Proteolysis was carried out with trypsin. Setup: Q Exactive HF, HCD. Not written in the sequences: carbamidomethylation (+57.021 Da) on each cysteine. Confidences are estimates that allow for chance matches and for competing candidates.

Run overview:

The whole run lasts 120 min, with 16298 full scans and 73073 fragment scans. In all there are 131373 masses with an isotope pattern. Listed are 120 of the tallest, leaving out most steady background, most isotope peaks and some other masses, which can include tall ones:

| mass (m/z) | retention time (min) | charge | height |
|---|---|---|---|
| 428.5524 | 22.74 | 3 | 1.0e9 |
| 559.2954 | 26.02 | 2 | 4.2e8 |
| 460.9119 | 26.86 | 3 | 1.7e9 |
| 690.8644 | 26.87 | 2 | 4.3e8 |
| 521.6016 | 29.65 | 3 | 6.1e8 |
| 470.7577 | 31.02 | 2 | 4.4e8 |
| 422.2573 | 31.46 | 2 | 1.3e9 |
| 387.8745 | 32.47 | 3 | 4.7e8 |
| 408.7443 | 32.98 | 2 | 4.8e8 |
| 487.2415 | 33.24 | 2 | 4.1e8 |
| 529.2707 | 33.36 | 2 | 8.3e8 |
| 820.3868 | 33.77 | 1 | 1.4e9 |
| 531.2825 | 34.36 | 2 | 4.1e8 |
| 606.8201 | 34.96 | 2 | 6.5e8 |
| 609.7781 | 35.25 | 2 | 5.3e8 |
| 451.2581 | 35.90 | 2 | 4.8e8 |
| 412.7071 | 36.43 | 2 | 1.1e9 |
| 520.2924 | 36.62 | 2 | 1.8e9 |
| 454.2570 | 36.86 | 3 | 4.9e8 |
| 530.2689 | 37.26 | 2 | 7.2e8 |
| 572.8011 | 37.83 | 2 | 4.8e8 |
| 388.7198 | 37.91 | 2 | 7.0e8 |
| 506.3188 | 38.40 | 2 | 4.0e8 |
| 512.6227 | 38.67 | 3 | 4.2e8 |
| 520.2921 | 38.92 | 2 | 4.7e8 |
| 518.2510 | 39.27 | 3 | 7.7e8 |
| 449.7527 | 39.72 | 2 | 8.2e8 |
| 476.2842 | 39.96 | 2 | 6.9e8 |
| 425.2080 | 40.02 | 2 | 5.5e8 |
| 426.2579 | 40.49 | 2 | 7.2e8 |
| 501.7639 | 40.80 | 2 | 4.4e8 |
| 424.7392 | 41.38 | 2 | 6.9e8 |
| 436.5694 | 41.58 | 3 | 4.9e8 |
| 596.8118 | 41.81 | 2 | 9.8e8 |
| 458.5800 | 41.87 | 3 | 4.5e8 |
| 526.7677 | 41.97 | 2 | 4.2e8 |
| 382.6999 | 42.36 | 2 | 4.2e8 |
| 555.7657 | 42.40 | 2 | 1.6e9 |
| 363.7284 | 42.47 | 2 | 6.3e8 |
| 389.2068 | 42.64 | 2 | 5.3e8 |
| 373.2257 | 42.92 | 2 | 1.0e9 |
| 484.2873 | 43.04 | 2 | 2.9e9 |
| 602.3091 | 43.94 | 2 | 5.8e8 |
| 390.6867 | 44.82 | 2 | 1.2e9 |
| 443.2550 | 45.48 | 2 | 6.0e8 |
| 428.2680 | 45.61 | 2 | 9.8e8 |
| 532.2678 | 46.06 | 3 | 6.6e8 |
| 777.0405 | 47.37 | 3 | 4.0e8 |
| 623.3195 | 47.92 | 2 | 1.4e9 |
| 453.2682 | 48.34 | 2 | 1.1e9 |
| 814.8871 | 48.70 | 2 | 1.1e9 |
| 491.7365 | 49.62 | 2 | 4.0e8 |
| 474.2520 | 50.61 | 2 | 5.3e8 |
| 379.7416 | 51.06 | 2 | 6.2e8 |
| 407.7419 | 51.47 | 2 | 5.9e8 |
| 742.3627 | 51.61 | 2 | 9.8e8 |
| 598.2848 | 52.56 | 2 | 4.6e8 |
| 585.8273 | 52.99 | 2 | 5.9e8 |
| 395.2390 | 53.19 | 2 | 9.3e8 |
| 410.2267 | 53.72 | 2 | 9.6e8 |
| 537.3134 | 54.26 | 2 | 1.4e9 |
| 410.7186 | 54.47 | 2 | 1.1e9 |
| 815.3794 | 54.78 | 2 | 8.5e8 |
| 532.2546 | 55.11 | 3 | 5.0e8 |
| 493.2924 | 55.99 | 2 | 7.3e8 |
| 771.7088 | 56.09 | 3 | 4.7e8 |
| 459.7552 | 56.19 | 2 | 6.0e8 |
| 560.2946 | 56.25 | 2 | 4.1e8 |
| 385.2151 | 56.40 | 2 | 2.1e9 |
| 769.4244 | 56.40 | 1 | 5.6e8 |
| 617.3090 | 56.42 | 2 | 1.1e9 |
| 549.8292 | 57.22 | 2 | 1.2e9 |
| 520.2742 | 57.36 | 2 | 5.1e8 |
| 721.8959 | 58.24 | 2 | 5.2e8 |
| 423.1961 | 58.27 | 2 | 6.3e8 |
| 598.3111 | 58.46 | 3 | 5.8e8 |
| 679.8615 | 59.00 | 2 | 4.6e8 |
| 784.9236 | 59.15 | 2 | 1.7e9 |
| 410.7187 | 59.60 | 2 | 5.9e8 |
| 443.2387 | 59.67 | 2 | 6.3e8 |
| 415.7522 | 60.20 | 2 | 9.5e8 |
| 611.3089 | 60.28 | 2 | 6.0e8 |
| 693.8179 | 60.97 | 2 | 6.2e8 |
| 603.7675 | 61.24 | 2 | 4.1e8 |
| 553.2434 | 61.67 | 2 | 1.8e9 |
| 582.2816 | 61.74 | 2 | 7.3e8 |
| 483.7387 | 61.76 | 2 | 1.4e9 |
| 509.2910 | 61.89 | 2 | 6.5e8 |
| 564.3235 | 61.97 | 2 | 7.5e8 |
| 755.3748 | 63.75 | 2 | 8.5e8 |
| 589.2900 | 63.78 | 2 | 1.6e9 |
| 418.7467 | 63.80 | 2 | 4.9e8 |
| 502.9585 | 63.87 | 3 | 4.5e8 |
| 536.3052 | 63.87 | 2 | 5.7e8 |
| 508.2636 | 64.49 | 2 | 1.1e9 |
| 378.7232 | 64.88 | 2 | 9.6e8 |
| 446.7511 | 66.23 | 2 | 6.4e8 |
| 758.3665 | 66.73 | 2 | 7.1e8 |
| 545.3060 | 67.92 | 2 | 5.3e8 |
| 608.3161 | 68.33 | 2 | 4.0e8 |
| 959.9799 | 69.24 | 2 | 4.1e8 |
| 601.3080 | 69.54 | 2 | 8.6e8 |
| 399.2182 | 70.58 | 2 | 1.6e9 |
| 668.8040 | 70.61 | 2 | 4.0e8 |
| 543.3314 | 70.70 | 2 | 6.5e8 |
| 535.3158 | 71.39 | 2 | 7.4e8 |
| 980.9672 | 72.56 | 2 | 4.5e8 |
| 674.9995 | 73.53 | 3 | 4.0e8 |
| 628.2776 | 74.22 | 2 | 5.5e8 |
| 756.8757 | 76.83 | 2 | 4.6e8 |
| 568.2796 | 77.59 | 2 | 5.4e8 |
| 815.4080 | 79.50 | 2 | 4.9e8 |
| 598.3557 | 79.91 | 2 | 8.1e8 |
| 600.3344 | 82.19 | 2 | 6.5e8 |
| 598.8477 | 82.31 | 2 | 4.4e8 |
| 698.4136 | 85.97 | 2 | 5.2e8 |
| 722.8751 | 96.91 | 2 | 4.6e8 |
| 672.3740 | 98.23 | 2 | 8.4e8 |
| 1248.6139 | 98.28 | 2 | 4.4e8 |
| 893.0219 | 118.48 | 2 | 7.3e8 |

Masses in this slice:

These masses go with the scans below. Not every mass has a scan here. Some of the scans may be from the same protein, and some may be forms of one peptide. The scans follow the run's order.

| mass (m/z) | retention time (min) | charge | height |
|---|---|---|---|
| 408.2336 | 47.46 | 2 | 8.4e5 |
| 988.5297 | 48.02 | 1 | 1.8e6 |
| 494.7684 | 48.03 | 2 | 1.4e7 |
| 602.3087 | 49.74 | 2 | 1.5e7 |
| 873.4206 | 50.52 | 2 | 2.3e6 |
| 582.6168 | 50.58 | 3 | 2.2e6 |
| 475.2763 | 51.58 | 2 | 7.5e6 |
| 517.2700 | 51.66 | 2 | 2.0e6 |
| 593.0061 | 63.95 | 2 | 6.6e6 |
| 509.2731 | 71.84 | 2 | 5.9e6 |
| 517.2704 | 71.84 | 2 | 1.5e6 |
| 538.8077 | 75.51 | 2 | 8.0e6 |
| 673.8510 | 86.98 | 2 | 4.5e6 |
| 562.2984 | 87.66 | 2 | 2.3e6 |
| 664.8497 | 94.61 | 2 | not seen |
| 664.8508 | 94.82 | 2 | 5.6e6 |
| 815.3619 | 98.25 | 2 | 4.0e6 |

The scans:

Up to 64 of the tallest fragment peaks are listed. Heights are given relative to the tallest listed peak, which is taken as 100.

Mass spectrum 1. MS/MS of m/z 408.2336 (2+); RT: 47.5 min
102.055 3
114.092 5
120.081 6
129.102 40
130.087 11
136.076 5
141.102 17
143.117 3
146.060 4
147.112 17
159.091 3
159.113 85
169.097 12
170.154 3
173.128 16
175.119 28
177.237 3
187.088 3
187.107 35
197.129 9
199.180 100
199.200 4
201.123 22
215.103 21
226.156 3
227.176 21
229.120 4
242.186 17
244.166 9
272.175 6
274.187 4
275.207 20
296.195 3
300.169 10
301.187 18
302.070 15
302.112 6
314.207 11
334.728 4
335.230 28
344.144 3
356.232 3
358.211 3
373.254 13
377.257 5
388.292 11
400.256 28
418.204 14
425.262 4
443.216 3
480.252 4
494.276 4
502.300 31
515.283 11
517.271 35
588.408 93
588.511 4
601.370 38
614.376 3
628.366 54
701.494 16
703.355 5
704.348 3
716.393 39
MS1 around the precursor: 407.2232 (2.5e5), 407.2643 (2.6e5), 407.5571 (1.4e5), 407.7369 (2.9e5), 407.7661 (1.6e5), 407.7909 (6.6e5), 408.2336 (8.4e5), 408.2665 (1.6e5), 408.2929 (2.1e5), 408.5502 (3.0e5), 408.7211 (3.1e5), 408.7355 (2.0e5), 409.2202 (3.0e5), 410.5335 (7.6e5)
Interpreted peaks:
175.119,y1
274.187,y2
373.254,y3
502.300,y4
601.370,y5
301.187,y5^2
716.393,y6
215.103,b2
443.216,b4
356.232,y3-NH3
187.107,a2
344.144,internal DVE
102.055,immonium E
Putative peptide: VDVEVVR [0.99]

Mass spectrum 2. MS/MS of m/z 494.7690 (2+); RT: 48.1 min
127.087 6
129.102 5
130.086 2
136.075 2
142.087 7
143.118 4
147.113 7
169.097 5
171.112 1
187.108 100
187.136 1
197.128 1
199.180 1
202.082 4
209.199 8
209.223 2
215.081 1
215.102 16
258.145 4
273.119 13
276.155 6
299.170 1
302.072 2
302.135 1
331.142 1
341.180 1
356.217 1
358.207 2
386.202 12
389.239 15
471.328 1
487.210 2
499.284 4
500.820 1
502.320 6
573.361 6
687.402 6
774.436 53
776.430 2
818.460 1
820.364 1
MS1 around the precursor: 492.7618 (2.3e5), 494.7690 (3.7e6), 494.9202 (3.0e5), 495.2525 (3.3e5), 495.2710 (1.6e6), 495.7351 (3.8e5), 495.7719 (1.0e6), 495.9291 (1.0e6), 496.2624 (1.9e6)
Interpreted peaks:
147.113,y1
276.155,y2
389.239,y3
502.320,y4
573.361,y5
687.402,y6
774.436,y7
215.102,b2
302.135,b3
487.210,b5
129.102,y1-H2O
130.086,y1-NH3
258.145,y2-H2O
187.108,a2
202.082,internal SN
273.119,internal SNA
299.170,internal NAI
356.217,internal IIE
386.202,internal SNAI
Putative peptide: DVSNAIIEK [0.99]

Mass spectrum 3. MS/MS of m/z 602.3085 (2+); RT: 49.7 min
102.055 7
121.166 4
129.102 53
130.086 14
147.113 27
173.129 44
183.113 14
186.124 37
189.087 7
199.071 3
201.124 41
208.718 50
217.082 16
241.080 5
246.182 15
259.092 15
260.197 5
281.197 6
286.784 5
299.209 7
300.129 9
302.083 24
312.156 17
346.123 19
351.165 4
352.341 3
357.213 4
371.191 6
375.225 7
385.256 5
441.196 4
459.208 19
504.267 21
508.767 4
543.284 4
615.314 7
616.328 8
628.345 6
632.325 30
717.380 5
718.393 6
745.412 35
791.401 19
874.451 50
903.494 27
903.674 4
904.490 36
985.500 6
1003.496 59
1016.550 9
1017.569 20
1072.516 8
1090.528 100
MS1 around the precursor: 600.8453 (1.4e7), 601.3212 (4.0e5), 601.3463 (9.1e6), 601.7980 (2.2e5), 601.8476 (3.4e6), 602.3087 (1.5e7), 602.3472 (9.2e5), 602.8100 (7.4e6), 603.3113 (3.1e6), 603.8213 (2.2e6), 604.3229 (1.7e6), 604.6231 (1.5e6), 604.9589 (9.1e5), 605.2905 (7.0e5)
Interpreted peaks:
147.113,y1
246.182,y2
375.225,y3
504.267,y4
632.325,y5
745.412,y6
874.451,y7
1003.496,y8
1090.528,y9
201.124,b2
459.208,b4
129.102,y1-H2O
130.086,y1-NH3
357.213,y3-H2O
1072.516,y9-H2O
183.113,b2-H2O
312.156,b3-H2O
441.196,b4-H2O
173.129,a2
189.087,internal SE-CO
199.071,internal SE-H2O
217.082,internal SE
241.080,internal EE-H2O
259.092,internal EE
346.123,internal SEE
371.191,internal ELQ
102.055,immonium E
Putative peptide: ISEELQEEVK [0.99]

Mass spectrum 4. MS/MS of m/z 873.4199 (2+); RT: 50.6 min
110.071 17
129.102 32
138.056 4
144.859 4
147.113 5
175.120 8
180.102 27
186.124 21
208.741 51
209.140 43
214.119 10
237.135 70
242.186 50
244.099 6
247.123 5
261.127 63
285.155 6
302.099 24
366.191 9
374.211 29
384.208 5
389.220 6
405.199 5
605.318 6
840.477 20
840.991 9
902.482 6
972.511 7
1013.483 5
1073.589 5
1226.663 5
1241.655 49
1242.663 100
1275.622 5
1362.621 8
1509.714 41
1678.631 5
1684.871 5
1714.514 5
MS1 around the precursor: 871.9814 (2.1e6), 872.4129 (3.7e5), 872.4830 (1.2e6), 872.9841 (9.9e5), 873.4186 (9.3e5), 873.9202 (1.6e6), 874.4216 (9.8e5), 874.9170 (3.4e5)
Interpreted peaks:
147.113,y1
405.199,y3
605.318,y5
1275.622,y11
1362.621,y12
1509.714,y13
237.135,b2
384.208,b3
1013.483,b9
129.102,y1-H2O
366.191,b3-H2O
209.140,a2
110.071,immonium H
Putative peptide: HVFSGQEEVQTVEEK [0.99]

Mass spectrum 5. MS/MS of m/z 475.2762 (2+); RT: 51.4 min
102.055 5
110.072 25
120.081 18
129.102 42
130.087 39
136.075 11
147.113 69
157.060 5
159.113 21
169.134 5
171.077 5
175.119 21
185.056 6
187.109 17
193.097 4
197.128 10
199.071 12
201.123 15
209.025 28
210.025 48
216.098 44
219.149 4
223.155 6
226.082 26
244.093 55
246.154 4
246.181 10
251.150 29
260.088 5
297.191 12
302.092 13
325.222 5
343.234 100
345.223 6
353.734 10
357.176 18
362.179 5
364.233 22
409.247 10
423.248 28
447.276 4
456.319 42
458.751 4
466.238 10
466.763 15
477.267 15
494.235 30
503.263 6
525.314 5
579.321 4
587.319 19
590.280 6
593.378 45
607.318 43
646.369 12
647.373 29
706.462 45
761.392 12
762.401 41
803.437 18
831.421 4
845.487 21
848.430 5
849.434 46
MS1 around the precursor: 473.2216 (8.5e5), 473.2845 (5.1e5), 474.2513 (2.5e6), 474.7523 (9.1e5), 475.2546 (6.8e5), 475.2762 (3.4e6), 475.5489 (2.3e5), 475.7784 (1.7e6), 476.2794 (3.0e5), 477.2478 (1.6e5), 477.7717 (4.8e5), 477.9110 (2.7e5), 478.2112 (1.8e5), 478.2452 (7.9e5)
Interpreted peaks:
147.113,y1
246.181,y2
343.234,y3
456.319,y4
593.378,y5
297.191,y5^2
706.462,y6
353.734,y6^2
244.093,b2
357.176,b3
494.235,b4
607.318,b5
803.437,b7
129.102,y1-H2O
130.087,y1-NH3
325.222,y3-H2O
345.223,y6-NH3^2
409.247,y7-H2O^2
226.082,b2-H2O
216.098,a2
466.238,a4
579.321,a5
466.763,precursor-NH3^2
169.134,internal PV-CO
197.128,internal PV
223.155,internal LH-CO
251.150,internal LH
364.233,internal LHL
102.055,immonium E
110.072,immonium H
Putative peptide: NELHLPVK [0.99]

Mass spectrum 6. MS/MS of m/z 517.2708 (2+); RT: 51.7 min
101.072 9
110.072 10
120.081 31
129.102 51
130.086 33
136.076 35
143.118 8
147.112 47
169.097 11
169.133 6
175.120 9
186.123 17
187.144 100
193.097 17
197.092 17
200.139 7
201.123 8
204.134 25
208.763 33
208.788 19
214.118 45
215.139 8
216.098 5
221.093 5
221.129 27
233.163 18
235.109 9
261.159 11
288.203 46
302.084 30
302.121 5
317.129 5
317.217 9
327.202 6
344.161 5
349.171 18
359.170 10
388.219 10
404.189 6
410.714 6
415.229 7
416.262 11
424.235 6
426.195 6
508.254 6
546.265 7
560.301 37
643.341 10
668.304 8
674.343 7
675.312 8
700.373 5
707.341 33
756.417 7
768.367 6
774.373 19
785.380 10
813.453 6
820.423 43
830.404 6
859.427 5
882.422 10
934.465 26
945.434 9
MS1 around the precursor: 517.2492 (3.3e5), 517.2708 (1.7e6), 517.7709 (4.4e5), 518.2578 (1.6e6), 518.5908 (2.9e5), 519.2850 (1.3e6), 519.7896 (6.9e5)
Interpreted peaks:
147.112,y1
204.134,y2
317.217,y3
560.301,y5
707.341,y6
820.423,y7
410.714,y7^2
934.465,y8
214.118,b2
327.202,b3
830.404,b7
129.102,y1-H2O
130.086,y1-NH3
643.341,y6-CH4SO
197.092,b2-NH3
186.123,a2
Putative peptide: VNLM(ox)NELGK [0.99]

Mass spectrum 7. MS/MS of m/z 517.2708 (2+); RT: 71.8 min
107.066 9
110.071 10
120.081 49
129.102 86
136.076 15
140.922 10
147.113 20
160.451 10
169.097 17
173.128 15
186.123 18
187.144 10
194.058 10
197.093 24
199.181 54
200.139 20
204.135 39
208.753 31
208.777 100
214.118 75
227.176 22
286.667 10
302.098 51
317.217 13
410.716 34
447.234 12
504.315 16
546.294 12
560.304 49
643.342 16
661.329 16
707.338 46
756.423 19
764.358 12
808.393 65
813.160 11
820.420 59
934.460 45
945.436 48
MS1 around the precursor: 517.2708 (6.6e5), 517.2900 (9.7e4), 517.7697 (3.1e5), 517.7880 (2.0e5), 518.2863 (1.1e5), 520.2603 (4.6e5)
Same precursor as scan 6, but 20 min later. Recurring here: that scan's y1, y2, y3, y5, y6, y7, y7^2 and y8.
Interpreted peaks:
147.113,y1
204.135,y2
317.217,y3
560.304,y5
707.338,y6
820.420,y7
410.716,y7^2
934.460,y8
214.118,b2
129.102,y1-H2O
643.342,y6-CH4SO
756.423,y7-CH4SO
197.093,b2-NH3
186.123,a2
Putative peptide: VNLM(ox)NELGK [0.99]

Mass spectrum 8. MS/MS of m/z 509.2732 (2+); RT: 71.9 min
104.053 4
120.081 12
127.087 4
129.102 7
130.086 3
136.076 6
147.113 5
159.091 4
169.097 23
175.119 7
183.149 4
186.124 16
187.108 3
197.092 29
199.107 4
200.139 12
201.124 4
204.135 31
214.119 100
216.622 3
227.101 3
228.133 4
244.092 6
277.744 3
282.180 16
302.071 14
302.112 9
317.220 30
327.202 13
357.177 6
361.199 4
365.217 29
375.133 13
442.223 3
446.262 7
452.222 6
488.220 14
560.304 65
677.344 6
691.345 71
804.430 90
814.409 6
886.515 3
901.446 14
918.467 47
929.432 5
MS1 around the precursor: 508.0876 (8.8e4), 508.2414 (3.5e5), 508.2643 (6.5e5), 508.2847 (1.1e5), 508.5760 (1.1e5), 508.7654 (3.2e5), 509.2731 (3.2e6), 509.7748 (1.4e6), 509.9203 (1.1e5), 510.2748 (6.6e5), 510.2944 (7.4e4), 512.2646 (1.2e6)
Relative to scan 6, the neutral mass is about 16.00 Da lighter. Shared peaks include that scan's b2, b3, y1, y2, y3 and y5. Moved by the same mass: that scan's b7 to 814.409, y6 to 691.345, y7 to 804.430, y8 to 918.467.
Interpreted peaks:
147.113,y1
204.135,y2
317.220,y3
446.262,y4
560.304,y5
691.345,y6
804.430,y7
918.467,y8
214.119,b2
327.202,b3
814.409,b7
129.102,y1-H2O
130.086,y1-NH3
187.108,y2-NH3
901.446,y8-NH3
197.092,b2-NH3
186.124,a2
200.139,internal NL-CO
228.133,internal NL
244.092,internal NE
357.177,internal NEL
375.133,internal MNE
488.220,internal LMNE
104.053,immonium M
Putative peptide: VNLMNELGK [0.99]

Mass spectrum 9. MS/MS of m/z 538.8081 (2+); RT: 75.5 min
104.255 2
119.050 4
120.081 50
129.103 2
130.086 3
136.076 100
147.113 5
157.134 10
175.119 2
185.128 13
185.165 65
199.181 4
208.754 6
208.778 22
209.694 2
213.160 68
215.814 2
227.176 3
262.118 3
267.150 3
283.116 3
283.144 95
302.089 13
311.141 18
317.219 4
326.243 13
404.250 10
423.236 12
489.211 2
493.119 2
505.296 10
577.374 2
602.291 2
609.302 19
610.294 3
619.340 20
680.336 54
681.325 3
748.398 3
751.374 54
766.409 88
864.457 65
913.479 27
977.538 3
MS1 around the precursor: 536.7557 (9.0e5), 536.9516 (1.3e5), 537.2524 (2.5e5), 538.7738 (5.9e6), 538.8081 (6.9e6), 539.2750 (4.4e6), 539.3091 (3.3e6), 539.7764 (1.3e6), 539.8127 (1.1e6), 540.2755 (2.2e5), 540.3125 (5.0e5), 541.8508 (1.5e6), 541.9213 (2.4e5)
Interpreted peaks:
175.119,y1
423.236,y3
609.302,y5
680.336,y6
751.374,y7
864.457,y8
977.538,y9
213.160,b2
326.243,b3
185.165,a2
157.134,internal LA-CO
185.128,internal LA
199.181,internal LL-CO
227.176,internal LL
120.081,immonium F
Putative peptide: VLLAAADTFR [0.99]
Likely also present: YFFNTSGIK [z=2] - y1 147.113, b2 311.141, y3 317.219, y4 404.250, y5 505.296, y6 619.340, y7 766.409, y8 913.479

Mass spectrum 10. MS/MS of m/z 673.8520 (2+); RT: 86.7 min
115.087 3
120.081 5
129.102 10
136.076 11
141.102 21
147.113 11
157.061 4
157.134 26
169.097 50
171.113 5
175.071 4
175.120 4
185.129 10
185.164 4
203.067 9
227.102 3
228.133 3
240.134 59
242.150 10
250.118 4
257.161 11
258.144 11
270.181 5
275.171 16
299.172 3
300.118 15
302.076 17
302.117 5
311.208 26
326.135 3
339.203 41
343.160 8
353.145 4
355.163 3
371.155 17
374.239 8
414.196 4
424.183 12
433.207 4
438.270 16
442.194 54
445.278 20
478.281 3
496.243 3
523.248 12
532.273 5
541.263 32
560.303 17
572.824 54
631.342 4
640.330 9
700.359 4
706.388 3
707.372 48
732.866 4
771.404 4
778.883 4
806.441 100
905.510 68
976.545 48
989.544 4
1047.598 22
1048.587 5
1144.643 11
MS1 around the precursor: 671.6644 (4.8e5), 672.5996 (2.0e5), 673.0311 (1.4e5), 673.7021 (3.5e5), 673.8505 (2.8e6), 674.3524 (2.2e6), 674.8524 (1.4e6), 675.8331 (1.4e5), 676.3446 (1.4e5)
Interpreted peaks:
147.113,y1
275.171,y2
374.239,y3
445.278,y4
560.303,y5
707.372,y6
806.441,y7
905.510,y8
976.545,y9
1144.643,y11
572.824,y11^2
203.067,b2
300.118,b3
371.155,b4
442.194,b5
541.263,b6
640.330,b7
129.102,y1-H2O
257.161,y2-H2O
258.144,y2-NH3
353.145,b4-H2O
424.183,b5-H2O
523.248,b6-H2O
175.071,a2
343.160,a4
414.196,a5
141.102,internal PA-CO
169.097,internal PA
171.113,internal AV
228.133,internal VQ
240.134,internal PAA
242.150,internal AAV
270.181,internal AVV
299.172,internal AVQ
339.203,internal PAAV
355.163,internal DPAA
433.207,internal VFDA
438.270,internal PAAVV
120.081,immonium F
Putative peptide: SDPAAVVFDAVQK [0.99]

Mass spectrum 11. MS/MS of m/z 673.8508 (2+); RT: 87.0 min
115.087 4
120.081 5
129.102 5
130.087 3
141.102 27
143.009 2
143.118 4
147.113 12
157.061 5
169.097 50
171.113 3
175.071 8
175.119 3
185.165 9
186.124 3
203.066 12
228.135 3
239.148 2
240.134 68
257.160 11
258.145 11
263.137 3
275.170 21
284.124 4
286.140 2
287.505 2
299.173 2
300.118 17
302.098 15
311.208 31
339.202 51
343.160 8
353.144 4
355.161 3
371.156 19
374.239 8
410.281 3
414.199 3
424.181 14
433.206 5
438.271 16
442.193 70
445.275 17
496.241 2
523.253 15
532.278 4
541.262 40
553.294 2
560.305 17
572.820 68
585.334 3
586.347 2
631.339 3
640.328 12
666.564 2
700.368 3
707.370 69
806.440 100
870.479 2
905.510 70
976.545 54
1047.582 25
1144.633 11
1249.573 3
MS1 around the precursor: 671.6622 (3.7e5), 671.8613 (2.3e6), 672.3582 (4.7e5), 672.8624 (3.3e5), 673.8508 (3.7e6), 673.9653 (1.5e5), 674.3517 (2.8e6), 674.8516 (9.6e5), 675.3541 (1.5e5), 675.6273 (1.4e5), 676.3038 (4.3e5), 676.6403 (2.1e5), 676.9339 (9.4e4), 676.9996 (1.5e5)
Same precursor as scan 10 and at about the same time. Recurring here: that scan's y4, y5, y6, y7, y8, y9, y11 and y11^2.
Interpreted peaks:
147.113,y1
275.170,y2
374.239,y3
445.275,y4
560.305,y5
707.370,y6
806.440,y7
905.510,y8
976.545,y9
1047.582,y10
1144.633,y11
572.820,y11^2
203.066,b2
300.118,b3
371.156,b4
442.193,b5
541.262,b6
640.328,b7
129.102,y1-H2O
130.087,y1-NH3
257.160,y2-H2O
258.145,y2-NH3
353.144,b4-H2O
424.181,b5-H2O
523.253,b6-H2O
175.071,a2
343.160,a4
414.199,a5
141.102,internal PA-CO
143.118,internal AV-CO
169.097,internal PA
171.113,internal AV
228.135,internal VQ
240.134,internal PAA
284.124,internal DPA
286.140,internal DAV
299.173,internal AVQ
339.202,internal PAAV
355.161,internal DPAA
433.206,internal VFDA
438.271,internal PAAVV
120.081,immonium F
Putative peptide: SDPAAVVFDAVQK [0.99]

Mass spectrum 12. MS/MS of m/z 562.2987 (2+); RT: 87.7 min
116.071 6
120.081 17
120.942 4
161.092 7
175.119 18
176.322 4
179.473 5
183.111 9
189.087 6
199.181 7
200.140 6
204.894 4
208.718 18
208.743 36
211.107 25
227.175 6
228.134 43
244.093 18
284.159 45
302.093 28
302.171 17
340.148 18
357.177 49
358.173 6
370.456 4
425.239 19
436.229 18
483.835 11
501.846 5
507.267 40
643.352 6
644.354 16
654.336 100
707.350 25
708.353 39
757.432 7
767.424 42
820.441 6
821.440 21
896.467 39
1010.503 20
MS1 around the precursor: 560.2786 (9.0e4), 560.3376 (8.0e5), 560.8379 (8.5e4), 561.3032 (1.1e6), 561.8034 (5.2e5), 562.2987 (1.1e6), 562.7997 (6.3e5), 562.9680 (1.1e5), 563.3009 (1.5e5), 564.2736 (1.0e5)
Interpreted peaks:
175.119,y1
436.229,y3
507.267,y4
654.336,y5
767.424,y6
896.467,y7
1010.503,y8
228.134,b2
357.177,b3
211.107,b2-NH3
340.148,b3-NH3
200.140,a2
244.093,internal NE
120.081,immonium F
Putative peptide: LNELFANFR [0.99]

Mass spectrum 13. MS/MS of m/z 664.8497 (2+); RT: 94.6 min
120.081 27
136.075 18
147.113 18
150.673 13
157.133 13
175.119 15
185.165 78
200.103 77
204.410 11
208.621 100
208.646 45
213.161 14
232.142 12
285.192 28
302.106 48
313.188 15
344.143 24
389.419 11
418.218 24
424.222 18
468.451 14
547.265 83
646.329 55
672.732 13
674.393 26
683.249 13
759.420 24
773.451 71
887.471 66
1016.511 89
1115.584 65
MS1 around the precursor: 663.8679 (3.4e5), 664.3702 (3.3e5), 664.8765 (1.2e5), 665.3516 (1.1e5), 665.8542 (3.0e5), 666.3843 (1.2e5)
Interpreted peaks:
175.119,y1
232.142,y2
418.218,y3
547.265,y4
646.329,y5
759.420,y6
887.471,y7
1016.511,y8
200.103,b3
313.188,b4
424.222,b5-H2O
285.192,a4
185.165,internal LV-CO
213.161,internal LV
Putative peptide: AGAIEQLVEWGR [0.99]

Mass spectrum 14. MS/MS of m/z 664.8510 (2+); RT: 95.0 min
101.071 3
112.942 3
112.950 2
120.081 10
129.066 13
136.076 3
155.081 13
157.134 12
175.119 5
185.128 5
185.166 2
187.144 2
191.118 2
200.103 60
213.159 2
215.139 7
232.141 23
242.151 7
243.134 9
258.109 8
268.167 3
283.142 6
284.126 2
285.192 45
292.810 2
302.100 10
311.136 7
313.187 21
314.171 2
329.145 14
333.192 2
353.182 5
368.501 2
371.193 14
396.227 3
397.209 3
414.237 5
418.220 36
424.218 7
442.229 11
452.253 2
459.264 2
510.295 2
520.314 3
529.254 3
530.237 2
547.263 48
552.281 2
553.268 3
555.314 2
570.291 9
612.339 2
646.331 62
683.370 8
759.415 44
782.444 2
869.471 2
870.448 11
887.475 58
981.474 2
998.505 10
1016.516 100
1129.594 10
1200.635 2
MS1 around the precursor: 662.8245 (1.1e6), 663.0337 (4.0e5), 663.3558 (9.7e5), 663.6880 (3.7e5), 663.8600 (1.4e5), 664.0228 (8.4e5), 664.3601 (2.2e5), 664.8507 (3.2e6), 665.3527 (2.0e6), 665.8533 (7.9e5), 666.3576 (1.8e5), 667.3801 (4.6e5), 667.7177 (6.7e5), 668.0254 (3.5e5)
Same precursor as scan 13 and at about the same time. The peaks in common include scan 13's y1, y2, y3, y4, y5, y6, y7 and y8.
Interpreted peaks:
175.119,y1
232.141,y2
418.220,y3
547.263,y4
646.331,y5
759.415,y6
887.475,y7
1016.516,y8
1129.594,y9
1200.635,y10
129.066,b2
200.103,b3
313.187,b4
442.229,b5
570.291,b6
683.370,b7
782.444,b8
529.254,y4-H2O
530.237,y4-NH3
869.471,y7-H2O
870.448,y7-NH3
998.505,y8-H2O
424.218,b5-H2O
552.281,b6-H2O
101.071,a2
285.192,a4
414.237,a5
157.134,internal AI-CO
185.128,internal AI
185.166,internal LV-CO
213.159,internal LV
215.139,internal IE-CO
242.151,internal QL
243.134,internal IE
258.109,internal EQ
314.171,internal AIE
353.182,internal IEQ-H2O
371.193,internal IEQ
Putative peptide: AGAIEQLVEWGR [0.99]

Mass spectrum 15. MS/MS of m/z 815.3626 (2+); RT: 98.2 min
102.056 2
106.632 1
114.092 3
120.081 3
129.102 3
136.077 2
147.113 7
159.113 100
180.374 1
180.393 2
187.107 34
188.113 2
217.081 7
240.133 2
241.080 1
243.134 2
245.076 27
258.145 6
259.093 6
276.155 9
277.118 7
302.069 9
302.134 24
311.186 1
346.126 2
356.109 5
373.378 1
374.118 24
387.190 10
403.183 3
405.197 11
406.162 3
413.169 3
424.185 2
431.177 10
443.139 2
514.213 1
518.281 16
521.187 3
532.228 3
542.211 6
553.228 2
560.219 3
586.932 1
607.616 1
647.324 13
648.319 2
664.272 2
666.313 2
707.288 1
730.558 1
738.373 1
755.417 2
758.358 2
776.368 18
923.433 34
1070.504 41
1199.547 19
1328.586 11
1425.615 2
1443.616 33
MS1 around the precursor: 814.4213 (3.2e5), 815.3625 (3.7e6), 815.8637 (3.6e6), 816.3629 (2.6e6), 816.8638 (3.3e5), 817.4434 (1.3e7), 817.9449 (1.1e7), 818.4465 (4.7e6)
Interpreted peaks:
147.113,y1
276.155,y2
405.197,y3
518.281,y4
647.324,y5
776.368,y6
923.433,y7
1070.504,y8
1199.547,y9
1328.586,y10
1443.616,y11
187.107,b2
302.134,b3
431.177,b4
560.219,b5
707.288,b6
129.102,y1-H2O
258.145,y2-H2O
387.190,y3-H2O
758.358,y6-H2O
1425.615,y11-H2O
413.169,b4-H2O
542.211,b5-H2O
159.113,a2
403.183,a4
532.228,a5
217.081,internal DE-CO
241.080,internal EE-H2O
243.134,internal EL
245.076,internal DE
259.093,internal EE
277.118,internal EF
356.109,internal DEE-H2O
374.118,internal DEE
406.162,internal EEF
424.185,internal EFF
521.187,internal DEEF
553.228,internal EEFF
102.056,immonium E
120.081,immonium F
Putative peptide: SVDEEFFEELEEK [0.99]

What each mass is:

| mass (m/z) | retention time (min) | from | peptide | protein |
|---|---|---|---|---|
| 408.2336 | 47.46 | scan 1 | VDVEVVR | ftsY |
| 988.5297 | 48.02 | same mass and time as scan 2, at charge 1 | DVSNAIIEK | ftsY |
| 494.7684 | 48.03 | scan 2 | DVSNAIIEK | ftsY |
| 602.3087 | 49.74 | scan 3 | ISEELQEEVK | ftsY |
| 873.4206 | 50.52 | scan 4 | HVFSGQEEVQTVEEK | ftsY |
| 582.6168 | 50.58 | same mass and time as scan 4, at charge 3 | HVFSGQEEVQTVEEK | ftsY |
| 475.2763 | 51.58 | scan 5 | NELHLPVK | ftsY |
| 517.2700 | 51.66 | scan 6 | VNLM(ox)NELGK | ftsY |
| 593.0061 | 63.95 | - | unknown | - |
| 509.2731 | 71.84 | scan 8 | VNLMNELGK | ftsY |
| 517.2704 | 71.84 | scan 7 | VNLM(ox)NELGK | ftsY |
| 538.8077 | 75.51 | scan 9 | VLLAAADTFR | ftsY |
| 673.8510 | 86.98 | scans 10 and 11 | SDPAAVVFDAVQK | ftsY |
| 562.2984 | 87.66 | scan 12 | LNELFANFR | ftsY |
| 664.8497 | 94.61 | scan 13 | AGAIEQLVEWGR | ftsY |
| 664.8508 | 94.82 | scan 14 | AGAIEQLVEWGR | ftsY |
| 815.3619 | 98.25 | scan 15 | SVDEEFFEELEEK | ftsY |

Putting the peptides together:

- Scans 1, 2, 3, 4, 5, 6, 7, 8, 9, 10, 11, 12, 13, 14 and 15: 11 peptides of Signal recognition particle receptor FtsY (ftsY, A0A3Q8CXS4, Liquorilactobacillus hordei). These scans cover residues 9-23, 40-61, 75-84, 93-101, 155-176, 178-184, 189-201, 222-230 and 293-300 of its 335 residues.